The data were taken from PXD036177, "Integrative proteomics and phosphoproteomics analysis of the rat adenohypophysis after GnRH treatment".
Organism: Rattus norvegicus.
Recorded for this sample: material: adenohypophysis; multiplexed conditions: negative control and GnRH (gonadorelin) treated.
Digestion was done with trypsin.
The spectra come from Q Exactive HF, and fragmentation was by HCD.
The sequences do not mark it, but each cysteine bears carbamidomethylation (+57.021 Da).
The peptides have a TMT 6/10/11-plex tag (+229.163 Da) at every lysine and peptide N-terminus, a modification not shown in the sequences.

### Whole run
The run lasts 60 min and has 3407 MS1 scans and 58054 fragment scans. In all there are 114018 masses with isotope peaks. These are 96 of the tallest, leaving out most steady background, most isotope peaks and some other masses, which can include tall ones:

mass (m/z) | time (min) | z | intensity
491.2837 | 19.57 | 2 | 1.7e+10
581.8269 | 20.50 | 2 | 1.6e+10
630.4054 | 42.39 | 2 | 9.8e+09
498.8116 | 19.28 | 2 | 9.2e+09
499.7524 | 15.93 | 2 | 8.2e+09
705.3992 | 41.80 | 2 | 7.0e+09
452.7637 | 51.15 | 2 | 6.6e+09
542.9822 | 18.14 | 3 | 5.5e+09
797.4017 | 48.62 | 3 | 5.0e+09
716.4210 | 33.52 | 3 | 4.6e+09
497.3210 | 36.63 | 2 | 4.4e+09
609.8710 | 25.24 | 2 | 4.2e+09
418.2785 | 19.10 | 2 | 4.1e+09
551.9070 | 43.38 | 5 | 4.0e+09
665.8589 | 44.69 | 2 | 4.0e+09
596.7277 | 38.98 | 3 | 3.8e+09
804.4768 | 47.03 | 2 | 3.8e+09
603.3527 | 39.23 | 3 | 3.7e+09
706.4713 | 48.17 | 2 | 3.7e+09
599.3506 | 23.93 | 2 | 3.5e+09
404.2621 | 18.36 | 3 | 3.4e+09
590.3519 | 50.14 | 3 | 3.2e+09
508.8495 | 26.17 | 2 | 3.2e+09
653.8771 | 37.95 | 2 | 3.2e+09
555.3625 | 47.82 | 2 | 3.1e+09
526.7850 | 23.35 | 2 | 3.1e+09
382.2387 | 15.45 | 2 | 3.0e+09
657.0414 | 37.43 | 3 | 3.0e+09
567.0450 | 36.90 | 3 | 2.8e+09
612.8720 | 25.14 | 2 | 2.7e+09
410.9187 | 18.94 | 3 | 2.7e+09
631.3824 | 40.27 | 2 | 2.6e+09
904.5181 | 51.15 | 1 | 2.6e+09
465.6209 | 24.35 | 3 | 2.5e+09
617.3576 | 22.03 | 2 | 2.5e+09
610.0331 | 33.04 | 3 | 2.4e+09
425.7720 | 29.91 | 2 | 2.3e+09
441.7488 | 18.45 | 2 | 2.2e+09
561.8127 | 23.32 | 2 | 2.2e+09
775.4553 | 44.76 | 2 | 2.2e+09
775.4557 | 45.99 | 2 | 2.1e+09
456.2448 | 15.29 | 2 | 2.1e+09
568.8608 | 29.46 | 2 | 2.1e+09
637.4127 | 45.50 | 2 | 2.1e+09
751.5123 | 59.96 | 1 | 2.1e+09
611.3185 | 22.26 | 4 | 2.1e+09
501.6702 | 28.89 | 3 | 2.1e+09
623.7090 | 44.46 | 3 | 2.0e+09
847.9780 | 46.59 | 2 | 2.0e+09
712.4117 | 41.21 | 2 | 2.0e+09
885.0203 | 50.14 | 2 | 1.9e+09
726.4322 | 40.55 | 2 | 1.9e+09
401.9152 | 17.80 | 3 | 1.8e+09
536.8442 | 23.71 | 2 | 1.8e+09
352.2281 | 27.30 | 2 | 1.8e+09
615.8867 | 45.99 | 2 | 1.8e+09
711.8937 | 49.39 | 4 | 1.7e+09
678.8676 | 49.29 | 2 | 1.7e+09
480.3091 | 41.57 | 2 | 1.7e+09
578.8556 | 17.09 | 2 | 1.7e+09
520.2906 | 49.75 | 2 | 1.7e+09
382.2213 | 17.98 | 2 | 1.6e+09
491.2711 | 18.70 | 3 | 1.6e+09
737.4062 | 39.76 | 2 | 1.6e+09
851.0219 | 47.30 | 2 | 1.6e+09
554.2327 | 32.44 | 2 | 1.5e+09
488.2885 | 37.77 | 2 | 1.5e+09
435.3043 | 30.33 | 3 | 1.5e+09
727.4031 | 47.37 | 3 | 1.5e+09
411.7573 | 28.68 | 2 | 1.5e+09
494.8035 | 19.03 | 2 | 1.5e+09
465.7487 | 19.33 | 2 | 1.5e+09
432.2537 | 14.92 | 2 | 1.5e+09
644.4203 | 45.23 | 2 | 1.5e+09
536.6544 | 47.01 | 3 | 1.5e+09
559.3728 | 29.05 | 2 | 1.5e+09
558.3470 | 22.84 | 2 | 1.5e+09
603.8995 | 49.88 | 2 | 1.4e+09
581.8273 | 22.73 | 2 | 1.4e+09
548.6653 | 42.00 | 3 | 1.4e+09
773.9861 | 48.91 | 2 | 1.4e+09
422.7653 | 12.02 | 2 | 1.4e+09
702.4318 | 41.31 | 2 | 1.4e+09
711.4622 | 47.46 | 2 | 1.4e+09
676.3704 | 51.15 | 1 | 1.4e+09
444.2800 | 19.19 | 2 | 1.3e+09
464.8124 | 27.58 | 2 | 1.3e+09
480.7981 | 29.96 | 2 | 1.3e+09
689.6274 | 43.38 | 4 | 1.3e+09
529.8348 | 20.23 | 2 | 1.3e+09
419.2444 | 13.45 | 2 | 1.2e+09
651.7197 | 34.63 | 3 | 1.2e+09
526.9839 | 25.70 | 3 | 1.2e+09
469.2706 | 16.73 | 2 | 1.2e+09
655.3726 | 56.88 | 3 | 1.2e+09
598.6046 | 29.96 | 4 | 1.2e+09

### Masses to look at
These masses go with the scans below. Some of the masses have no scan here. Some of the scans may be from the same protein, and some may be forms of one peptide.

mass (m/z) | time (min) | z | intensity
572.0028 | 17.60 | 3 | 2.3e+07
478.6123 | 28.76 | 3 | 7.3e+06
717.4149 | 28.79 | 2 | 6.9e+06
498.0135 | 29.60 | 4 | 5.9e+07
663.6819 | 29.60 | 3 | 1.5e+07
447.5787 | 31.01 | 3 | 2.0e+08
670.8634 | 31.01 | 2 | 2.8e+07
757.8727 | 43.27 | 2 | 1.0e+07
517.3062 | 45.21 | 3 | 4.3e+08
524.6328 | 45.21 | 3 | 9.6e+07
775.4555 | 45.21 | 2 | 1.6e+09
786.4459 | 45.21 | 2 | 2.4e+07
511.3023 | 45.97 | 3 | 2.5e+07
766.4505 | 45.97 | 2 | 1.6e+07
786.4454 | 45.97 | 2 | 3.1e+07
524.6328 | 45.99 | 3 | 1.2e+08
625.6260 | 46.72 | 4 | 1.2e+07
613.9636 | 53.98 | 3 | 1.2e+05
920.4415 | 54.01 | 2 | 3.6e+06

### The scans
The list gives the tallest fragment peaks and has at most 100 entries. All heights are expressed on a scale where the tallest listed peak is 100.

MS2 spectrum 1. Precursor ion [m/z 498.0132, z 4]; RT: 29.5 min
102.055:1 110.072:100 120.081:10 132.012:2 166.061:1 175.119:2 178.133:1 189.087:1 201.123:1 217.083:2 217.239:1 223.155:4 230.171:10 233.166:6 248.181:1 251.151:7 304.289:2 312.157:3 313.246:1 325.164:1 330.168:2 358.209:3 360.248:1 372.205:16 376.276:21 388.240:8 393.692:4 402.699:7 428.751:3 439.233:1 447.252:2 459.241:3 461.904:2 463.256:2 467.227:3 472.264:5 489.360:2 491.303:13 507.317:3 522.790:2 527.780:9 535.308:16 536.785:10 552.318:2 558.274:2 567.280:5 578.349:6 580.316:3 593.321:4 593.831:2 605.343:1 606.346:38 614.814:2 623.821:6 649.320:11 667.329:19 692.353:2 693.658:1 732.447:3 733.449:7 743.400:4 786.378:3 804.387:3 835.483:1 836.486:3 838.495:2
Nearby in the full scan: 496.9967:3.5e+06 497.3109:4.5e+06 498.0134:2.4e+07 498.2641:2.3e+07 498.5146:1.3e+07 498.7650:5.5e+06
Assignment: GTFAHLSELH[Oxidation]CDK
Probability correct: 70%
Interpreted peaks: H immonium 110.072 | b4 606.346 | y1 376.276 | b3 535.308 | b5^2 372.205 | y2 491.303 | intact tag 230.171 | b8^2 536.785 | F immonium 120.081 | b8-18^2 527.780 | b2 388.240 | HL internal 251.151 | y4^2 402.699 | a4 578.349 | y8^2 623.821 | b7^2 472.264 | y7^2 567.280 | b5 743.400 | y4-18^2 393.692 | HL-28 internal 223.155 | b9^2 593.321 | b6^2 428.751 | a3 507.317 | HLSE internal 467.227 | y4 804.387 | y4-18 786.378 | LSE-18 internal 312.157 | y5^2 459.241 | LSE internal 330.168 | SE internal 217.083 | y9^2 692.353 | b7-18^2 463.256 | y8-18^2 614.814 | y9^3 461.904 | y7-18^2 558.274 | SE-28 internal 189.087 | E immonium 102.055 | a2 360.248 | LS internal 201.123

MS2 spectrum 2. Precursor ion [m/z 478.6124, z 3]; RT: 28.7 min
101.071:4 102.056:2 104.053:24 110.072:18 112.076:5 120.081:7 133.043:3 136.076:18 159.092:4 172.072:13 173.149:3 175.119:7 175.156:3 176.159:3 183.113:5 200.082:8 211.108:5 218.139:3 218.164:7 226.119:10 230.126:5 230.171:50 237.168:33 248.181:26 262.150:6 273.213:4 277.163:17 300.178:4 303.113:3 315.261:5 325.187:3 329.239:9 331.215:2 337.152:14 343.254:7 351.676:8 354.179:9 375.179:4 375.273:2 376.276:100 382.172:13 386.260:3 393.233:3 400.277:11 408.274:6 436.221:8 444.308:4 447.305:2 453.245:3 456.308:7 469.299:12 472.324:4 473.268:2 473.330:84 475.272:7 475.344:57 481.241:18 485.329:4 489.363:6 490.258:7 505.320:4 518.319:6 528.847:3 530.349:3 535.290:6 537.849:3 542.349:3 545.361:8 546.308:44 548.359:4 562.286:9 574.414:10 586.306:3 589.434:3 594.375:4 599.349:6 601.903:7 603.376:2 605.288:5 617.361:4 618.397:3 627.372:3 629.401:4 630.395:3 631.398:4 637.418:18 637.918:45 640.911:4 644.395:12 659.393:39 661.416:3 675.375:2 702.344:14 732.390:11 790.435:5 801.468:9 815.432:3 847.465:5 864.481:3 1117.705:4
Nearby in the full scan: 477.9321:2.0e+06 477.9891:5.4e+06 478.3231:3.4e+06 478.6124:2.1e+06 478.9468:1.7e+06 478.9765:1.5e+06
Assignment: SASAIMGNPK
Probability correct: 99%
Interpreted peaks: y1 376.276 | y2 473.330 | intact tag 230.171 | b4 546.308 | b5 659.393 | y2^2 237.168 | M immonium 104.053 | y4 644.395 | b3 475.272 | b6 790.435 | a5 631.398 | y4-17 627.372 | MGN internal 303.113

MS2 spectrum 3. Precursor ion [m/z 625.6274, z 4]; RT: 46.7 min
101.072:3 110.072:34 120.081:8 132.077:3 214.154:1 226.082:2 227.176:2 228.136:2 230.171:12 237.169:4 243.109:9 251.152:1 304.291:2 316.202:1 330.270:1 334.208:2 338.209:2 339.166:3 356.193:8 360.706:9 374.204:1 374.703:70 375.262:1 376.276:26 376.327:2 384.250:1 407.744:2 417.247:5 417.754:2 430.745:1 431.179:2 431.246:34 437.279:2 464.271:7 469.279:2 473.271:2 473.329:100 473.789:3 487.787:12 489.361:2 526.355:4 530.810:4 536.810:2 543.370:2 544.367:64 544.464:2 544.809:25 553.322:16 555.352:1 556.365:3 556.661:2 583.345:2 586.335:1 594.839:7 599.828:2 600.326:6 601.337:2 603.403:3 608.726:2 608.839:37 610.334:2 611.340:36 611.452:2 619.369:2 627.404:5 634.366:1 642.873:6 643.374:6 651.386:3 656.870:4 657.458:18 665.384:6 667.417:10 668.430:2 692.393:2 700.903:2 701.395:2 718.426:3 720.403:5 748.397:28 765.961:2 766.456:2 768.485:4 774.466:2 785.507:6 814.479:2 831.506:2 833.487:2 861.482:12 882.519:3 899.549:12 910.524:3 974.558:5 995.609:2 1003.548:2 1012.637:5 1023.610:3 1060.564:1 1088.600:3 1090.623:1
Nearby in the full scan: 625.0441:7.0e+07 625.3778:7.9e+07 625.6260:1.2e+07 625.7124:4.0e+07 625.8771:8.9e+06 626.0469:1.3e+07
Assignment: VINAFNDGLKHLDNLK selected as M+1
Probability correct: 90%
Interpreted peaks: H immonium 110.072 | y1 376.276 | intact tag 230.171 | F immonium 120.081 | b4 627.404 | b3 556.365 | y4 718.426 | y3 603.403 | b12-17^2 882.519 | b10^2+i 766.456 | b11^3 556.661 | y5 831.506 | y5-17 814.479 | y4-17 701.395 | b5 774.466 | b10^2 765.961 | y2 489.361 | y5-17^2 407.744 | b7 1003.548 | b8 1060.564

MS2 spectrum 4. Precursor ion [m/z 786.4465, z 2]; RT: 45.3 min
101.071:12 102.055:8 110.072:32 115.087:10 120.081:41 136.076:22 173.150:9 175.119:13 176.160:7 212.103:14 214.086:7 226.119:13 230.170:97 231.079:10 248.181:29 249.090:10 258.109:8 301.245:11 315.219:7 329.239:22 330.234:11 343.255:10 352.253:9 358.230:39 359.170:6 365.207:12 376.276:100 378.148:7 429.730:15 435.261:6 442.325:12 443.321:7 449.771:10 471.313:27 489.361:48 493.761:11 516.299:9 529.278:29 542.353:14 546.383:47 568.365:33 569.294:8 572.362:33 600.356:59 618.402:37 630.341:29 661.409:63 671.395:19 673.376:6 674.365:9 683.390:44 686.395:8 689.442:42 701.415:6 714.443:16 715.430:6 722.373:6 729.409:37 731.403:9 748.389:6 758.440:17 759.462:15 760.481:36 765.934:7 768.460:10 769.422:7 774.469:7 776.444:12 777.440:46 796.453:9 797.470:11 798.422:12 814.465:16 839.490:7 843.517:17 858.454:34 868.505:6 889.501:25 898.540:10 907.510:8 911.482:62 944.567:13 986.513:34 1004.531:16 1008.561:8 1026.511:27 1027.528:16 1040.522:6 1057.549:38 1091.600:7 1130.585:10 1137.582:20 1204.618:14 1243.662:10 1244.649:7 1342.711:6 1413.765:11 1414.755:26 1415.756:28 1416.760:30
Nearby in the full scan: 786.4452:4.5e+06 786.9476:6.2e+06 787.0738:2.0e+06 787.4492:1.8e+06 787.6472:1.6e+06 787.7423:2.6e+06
Assignment: VINAFDDGLK plus a sodium ion in place of a proton (+21.982 Da), site not determined
Probability correct: 90%
Interpreted peaks: y1 376.276 | intact tag 230.170 | y4 661.409 | b6 911.482 | y2 489.361 | y3 546.383 | p-18^2 777.440 | F immonium 120.081 | b7 1026.511 | b1 329.239 | b2 442.325 | y5 798.422 | a1 301.245 | y9 1243.662 | b5 774.469

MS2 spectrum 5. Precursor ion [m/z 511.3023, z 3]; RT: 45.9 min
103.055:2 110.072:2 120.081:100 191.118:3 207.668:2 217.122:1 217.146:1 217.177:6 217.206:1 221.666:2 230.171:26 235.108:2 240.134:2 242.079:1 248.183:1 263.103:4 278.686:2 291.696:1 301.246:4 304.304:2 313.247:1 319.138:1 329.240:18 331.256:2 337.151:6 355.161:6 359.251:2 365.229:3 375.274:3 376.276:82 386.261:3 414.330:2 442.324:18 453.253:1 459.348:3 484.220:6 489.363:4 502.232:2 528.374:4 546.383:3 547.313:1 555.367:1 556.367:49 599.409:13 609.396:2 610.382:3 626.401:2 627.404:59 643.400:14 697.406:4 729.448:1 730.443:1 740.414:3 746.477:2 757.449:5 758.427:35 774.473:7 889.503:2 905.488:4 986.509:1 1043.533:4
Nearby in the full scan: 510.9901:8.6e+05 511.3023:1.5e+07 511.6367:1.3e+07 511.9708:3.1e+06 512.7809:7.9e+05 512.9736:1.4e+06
Against scan 4, this peptide measures about 39.99 Da lighter. The peaks in common include scan 4's b1, b2, b5, y1, y2 and y3. Shifted by that mass: scan 4's b7 to 986.509, y5 to 758.427.
Assignment: VINAFDD[Dehydrated]GLK
Probability correct: 90%
Interpreted peaks: F immonium 120.081 | y1 376.276 | b4 627.404 | b3 556.367 | y5 758.427 | intact tag 230.171 | b2 442.324 | b1 329.240 | y4 643.400 | a4 599.409 | b5 774.473 | b5-17 757.449 | a3 528.374 | a1 301.246 | y2 489.363 | FD internal 263.103 | y6 905.488 | b8 1043.533 | y3 546.383 | y5-18 740.414 | b4-17 610.382 | b4-18 609.396 | FD-28 internal 235.108 | b6 889.503 | a5 746.477 | y1-17 359.251 | a2 414.330 | b7 986.509 | y6^2 453.253

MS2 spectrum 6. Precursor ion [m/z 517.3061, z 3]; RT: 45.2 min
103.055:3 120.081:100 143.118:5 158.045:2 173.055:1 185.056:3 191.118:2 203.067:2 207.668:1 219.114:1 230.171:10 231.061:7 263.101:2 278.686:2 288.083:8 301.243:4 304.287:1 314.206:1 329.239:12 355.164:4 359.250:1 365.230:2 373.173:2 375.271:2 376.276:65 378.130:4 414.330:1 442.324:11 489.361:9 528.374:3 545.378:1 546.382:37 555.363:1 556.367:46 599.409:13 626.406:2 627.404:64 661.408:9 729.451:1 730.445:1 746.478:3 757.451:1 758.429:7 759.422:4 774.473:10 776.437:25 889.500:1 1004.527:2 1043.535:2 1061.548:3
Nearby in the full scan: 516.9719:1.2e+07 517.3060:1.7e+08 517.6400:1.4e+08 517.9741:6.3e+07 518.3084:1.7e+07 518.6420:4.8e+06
Against scan 5, this peptide measures about 18.01 Da heavier. Shared peaks include that scan's b2, b3, b4, b5, b6, y1, y2 and y3. Shifted by that mass: that scan's b7 to 1004.527, b8 to 1061.548, y4 to 661.408, y5 to 776.437.
Assignment: VINAFDDGLK
Probability correct: 99%
Interpreted peaks: F immonium 120.081 | y1 376.276 | b4 627.404 | b3 556.367 | y3 546.382 | y5 776.437 | a4 599.409 | b1 329.239 | b2 442.324 | intact tag 230.171 | b5 774.473 | y2 489.361 | y4 661.408 | DDG internal 288.083 | y5-18 758.429 | DD internal 231.061 | a1 301.243 | FDD internal 378.130 | b8 1061.548 | a5 746.478 | a3 528.374 | FD internal 263.101 | DD-28 internal 203.067 | AF-28 internal 191.118 | b7 1004.527 | b8-18 1043.535 | b5-17 757.451 | DG internal 173.055 | a2 414.330 | AF internal 219.114 | y1-17 359.250 | b6 889.500

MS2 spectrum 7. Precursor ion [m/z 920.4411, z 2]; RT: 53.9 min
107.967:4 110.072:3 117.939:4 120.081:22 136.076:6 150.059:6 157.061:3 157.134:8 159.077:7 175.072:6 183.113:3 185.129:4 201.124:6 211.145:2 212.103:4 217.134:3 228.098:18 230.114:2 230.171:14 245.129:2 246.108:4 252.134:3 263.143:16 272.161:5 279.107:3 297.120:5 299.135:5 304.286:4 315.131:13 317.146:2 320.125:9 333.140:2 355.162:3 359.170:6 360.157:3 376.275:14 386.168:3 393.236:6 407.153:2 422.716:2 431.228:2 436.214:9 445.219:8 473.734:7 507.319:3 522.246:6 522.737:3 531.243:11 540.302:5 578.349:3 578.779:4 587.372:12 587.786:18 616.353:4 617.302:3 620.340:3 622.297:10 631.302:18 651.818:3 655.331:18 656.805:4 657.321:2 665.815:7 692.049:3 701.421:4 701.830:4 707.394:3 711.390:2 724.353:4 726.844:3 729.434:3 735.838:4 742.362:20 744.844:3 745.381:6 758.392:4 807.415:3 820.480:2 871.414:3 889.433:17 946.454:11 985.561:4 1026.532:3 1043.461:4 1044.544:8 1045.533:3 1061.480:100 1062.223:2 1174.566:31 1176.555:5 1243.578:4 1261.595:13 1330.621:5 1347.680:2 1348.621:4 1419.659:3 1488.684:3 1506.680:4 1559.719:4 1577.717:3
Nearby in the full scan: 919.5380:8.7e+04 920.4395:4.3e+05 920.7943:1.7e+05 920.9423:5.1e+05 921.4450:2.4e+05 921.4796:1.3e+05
Assignment: YFDSFGDLSSASAIM
Probability correct: 99%
Interpreted peaks: b7 1061.480 | b8 1174.566 | F immonium 120.081 | b4 742.362 | SSA-18 internal 228.098 | b3 655.331 | b5 889.433 | y2 263.143 | intact tag 230.171 | b9 1261.595 | b6 946.454 | FGD internal 320.125 | AI-28 internal 157.134 | SA internal 159.077 | LS internal 201.124 | y1 150.059 | Y immonium 136.076 | SS internal 175.072 | b1 393.236 | b2 540.302 | b10-18 1330.621 | SAI internal 272.161 | AI internal 185.129 | b12 1506.680 | ASA-18 internal 212.103 | b7-18 1043.461 | b10 1348.621 | b13-18 1559.719 | b9-18 1243.578 | b4-18 724.353 | SSA internal 246.108 | b5-18 871.414 | SS-18 internal 157.061 | b11 1419.659 | b13 1577.717 | b12-18 1488.684 | LS-18 internal 183.113 | ASA internal 230.114 | SASA internal 317.146 | SSAS internal 333.140

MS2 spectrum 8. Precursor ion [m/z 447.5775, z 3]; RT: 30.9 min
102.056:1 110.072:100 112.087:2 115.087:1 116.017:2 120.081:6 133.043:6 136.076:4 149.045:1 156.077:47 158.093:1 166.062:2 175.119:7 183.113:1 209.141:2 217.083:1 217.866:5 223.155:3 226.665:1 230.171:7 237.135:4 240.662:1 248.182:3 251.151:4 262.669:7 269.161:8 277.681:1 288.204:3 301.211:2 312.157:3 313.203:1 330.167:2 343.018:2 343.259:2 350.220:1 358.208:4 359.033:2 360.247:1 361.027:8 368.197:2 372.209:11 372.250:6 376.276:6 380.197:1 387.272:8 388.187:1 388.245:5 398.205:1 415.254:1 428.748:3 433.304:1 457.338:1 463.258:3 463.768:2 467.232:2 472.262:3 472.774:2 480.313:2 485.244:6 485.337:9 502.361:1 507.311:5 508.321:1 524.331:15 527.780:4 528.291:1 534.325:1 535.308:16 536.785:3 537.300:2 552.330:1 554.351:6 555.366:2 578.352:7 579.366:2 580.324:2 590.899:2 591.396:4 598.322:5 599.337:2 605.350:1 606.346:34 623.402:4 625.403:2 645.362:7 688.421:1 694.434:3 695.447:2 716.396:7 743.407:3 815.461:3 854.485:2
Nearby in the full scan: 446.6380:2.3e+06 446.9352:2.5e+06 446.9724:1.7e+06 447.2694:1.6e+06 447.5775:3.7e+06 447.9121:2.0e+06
Assignment: GTFAHLSELH
Probability correct: 99%
Interpreted peaks: H immonium 110.072 | y1 156.077 | b4 606.346 | b3 535.308 | b5^2 372.209 | y2 269.161 | intact tag 230.171 | a4 578.352 | y4 485.244 | F immonium 120.081 | b2 388.245 | a3 507.311 | y5 598.322 | y9^2 527.780 | y2-18 251.151 | b7-18^2 463.258 | b8^2 536.785 | b7^2 472.262 | LSE-18 internal 312.157 | b6^2 428.748 | b5 743.407 | LSE internal 330.167 | y6^2 368.197 | y4-18 467.232 | E immonium 102.056 | y3-18 380.197 | SE internal 217.083 | y3 398.205 | a2 360.247

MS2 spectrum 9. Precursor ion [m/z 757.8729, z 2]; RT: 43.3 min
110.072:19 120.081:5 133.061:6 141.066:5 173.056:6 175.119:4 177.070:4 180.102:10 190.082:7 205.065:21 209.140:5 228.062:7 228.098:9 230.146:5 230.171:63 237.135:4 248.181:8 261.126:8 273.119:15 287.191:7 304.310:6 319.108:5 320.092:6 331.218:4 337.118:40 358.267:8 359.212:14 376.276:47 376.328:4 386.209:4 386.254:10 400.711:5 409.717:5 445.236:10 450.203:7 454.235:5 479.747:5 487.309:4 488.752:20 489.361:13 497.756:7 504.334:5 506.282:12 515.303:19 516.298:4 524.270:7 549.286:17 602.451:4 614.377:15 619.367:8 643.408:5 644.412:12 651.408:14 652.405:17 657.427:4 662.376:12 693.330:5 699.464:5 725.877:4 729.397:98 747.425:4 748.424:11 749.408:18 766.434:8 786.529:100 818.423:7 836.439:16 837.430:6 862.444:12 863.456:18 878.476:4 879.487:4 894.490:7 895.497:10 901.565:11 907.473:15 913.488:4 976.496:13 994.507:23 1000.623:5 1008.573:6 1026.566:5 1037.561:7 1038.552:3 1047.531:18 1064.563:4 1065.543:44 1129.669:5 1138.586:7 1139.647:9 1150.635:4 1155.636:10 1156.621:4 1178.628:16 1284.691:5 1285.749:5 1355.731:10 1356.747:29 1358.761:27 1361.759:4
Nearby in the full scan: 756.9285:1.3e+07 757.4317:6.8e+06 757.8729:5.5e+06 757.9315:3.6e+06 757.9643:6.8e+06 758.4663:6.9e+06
Assignment: FGDLSSASAIM[Oxidation]GN
Probability correct: 99%
Interpreted peaks: intact tag 230.171 | b9 1065.543 | y3 337.118 | b8 994.507 | b5 749.408 | b9-18 1047.531 | b3 549.286 | b6 836.439 | b10 1178.628 | b7 907.473 | y3-64 273.119 | b8-18 976.496 | b4 662.376 | b6-18 818.423 | y4 450.203 | y2 190.082 | y1 133.061 | y2-17 173.056 | y3-17 320.092 | F immonium 120.081 | y3-18 319.108 | a10 1150.635 | p-64^2 725.877

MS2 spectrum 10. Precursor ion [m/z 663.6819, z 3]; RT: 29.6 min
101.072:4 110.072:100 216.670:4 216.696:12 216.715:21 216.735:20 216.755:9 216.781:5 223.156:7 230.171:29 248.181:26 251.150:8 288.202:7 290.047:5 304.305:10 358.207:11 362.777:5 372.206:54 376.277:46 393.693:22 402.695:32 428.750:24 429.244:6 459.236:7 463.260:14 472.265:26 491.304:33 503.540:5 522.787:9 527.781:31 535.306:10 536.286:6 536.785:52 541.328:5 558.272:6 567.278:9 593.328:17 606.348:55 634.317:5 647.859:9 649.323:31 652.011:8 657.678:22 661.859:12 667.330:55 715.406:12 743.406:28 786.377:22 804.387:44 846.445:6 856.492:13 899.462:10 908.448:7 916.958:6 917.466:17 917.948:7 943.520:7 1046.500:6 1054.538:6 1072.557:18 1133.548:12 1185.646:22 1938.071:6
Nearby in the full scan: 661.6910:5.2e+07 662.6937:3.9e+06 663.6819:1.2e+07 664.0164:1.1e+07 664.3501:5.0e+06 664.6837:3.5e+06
Assignment: GTFAHLSELH[Oxidation]CDK
Probability correct: 40%
Interpreted peaks: H immonium 110.072 | b4 606.348 | b5^2 372.206 | b8^2 536.785 | y1 376.277 | y4 804.387 | y2 491.304 | y4^2 402.695 | b8-18^2 527.781 | intact tag 230.171 | b5 743.406 | b7^2 472.265 | b6^2 428.750 | p-18^3 657.678 | y4-18 786.377 | y4-18^2 393.693 | b9 1185.646 | b8 1072.557 | b9^2 593.328 | y5 917.466 | b7-18^2 463.260 | b6 856.492 | a5 715.406 | y7 1133.548 | b3 535.306 | y5-18 899.462 | y7^2 567.278 | HL internal 251.150 | y5^2 459.236 | b7 943.520 | HL-28 internal 223.156 | y6 1046.500 | b8-18 1054.538 | y7-18^2 558.272 | y3-17 634.317

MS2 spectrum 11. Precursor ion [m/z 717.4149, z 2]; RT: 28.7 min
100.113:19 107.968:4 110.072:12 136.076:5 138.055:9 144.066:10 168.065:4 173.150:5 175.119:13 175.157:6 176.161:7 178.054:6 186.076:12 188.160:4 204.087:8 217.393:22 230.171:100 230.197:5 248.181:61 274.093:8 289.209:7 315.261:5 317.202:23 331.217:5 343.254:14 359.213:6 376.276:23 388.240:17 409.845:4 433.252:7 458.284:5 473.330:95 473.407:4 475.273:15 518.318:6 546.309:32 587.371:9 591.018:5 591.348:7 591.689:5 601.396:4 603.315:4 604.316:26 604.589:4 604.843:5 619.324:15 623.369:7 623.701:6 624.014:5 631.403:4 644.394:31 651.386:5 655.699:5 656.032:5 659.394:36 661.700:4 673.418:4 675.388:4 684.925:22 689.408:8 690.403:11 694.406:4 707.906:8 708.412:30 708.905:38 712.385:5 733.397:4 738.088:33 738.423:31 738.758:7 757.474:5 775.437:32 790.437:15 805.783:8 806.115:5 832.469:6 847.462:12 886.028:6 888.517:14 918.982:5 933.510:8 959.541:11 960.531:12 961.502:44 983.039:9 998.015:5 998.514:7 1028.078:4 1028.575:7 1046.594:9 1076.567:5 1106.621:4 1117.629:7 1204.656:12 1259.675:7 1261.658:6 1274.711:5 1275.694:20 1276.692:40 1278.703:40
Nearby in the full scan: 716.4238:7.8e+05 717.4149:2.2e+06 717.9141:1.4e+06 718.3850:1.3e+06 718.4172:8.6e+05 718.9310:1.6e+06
The same neutral mass as scan 2, in a different charge state and at about the same time. The peaks in common include scan 2's b3, b4, b5, b6, y1, y2 and y4.
Assignment: SASAIMGNPK
Probability correct: 99%
Interpreted peaks: intact tag 230.171 | y2 473.330 | b8 961.502 | p-17^2 708.905 | b5 659.394 | y5 775.437 | b4 546.309 | y4 644.394 | p-18^2 708.412 | b1 317.202 | y1 376.276 | b2 388.240 | b6 790.437 | b3 475.273 | y6 888.517 | b7 847.462 | y8 1046.594 | y3 587.371 | a8 933.510 | y9 1117.629 | y8-18 1028.575 | a1 289.209 | a4 518.318 | a5 631.403

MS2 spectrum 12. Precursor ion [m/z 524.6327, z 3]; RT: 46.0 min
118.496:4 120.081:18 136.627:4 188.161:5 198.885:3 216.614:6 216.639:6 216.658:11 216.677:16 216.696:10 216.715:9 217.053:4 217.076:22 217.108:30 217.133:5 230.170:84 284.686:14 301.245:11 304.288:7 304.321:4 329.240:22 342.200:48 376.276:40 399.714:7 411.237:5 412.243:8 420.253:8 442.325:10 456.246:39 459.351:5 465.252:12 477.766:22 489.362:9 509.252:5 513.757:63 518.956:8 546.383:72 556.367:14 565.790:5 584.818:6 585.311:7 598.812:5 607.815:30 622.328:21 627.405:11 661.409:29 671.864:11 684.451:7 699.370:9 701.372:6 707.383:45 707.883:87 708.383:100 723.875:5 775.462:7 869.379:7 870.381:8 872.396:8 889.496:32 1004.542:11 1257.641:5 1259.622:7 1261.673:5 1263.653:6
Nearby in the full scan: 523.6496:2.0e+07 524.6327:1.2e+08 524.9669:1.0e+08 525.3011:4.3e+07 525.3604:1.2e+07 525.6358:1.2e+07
Same neutral mass as scan 4, in a different charge state. A modification may sit on another residue here, which would move the fragments between the two sites. Recurring here: that scan's b1, b2, y1, y2 and y3.
Assignment: VINAFDDGLK with a sodium ion in place of a proton (+21.982 Da); the site is not settled
Probability correct: 90%
Interpreted peaks: intact tag 230.170 | y3 546.383 | y4^2 342.200 | y1 376.276 | b6 889.496 | b1 329.240 | y9^2 622.328 | F immonium 120.081 | b3 556.367 | a1 301.245 | b4 627.405 | b2 442.325 | y2 489.362 | p-17^3 518.956 | y5^2 399.714 | y8^2 565.790

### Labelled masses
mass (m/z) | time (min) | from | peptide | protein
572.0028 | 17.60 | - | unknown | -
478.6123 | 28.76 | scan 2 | SASAIMGNPK | Hbb (or a close relative)
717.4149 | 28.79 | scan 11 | SASAIMGNPK | Hbb (or a close relative)
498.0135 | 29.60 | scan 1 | GTFAHLSELH[Oxidation]CDK (uncertain) | Hbb (or a close relative), if the peptide is right
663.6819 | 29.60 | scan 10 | GTFAHLSELH[Oxidation]CDK (only a guess) | Hbb (or a close relative), if the peptide is right
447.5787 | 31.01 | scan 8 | GTFAHLSELH | Hbb (or a close relative)
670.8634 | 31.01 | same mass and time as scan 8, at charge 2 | GTFAHLSELH | Hbb (or a close relative)
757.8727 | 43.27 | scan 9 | FGDLSSASAIM[Oxidation]GN | Hbb (or a close relative)
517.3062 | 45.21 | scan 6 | VINAFDDGLK | Hbb (or a close relative)
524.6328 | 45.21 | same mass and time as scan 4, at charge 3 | VINAFDDGLK, carrying a sodium ion in place of a proton (+21.982 Da) at an undetermined site | Hbb (or a close relative)
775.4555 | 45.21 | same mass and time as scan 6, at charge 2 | VINAFDDGLK | Hbb (or a close relative)
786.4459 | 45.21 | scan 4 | VINAFDDGLK with a sodium ion in place of a proton (+21.982 Da); the site is not settled | Hbb (or a close relative)
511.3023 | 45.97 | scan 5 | VINAFDD[Dehydrated]GLK | Hbb (or a close relative)
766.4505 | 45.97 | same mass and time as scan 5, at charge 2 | VINAFDD[Dehydrated]GLK | Hbb (or a close relative)
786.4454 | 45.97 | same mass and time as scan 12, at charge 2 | VINAFDDGLK with a sodium ion in place of a proton (+21.982 Da); the site is not settled | Hbb (or a close relative)
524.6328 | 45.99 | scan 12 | VINAFDDGLK and a sodium ion in place of a proton (+21.982 Da), position not fixed by the fragments | Hbb (or a close relative)
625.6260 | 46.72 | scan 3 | VINAFNDGLKHLDNLK selected as M+1 | Hbb (or a close relative)
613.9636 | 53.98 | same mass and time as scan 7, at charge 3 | YFDSFGDLSSASAIM | Hbb (or a close relative)
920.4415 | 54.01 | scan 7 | YFDSFGDLSSASAIM | Hbb (or a close relative)

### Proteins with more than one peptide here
- Scans 2, 3, 4, 5, 6, 7, 8, 9, 11 and 12: 6 peptides of Hemoglobin subunit beta-1 (Hbb, P02091). These scans cover residues 42-60 and 68-93 of its 147 residues. 4 of the peptides could also come from a close relative. Scans 1 and 10 may belong here too.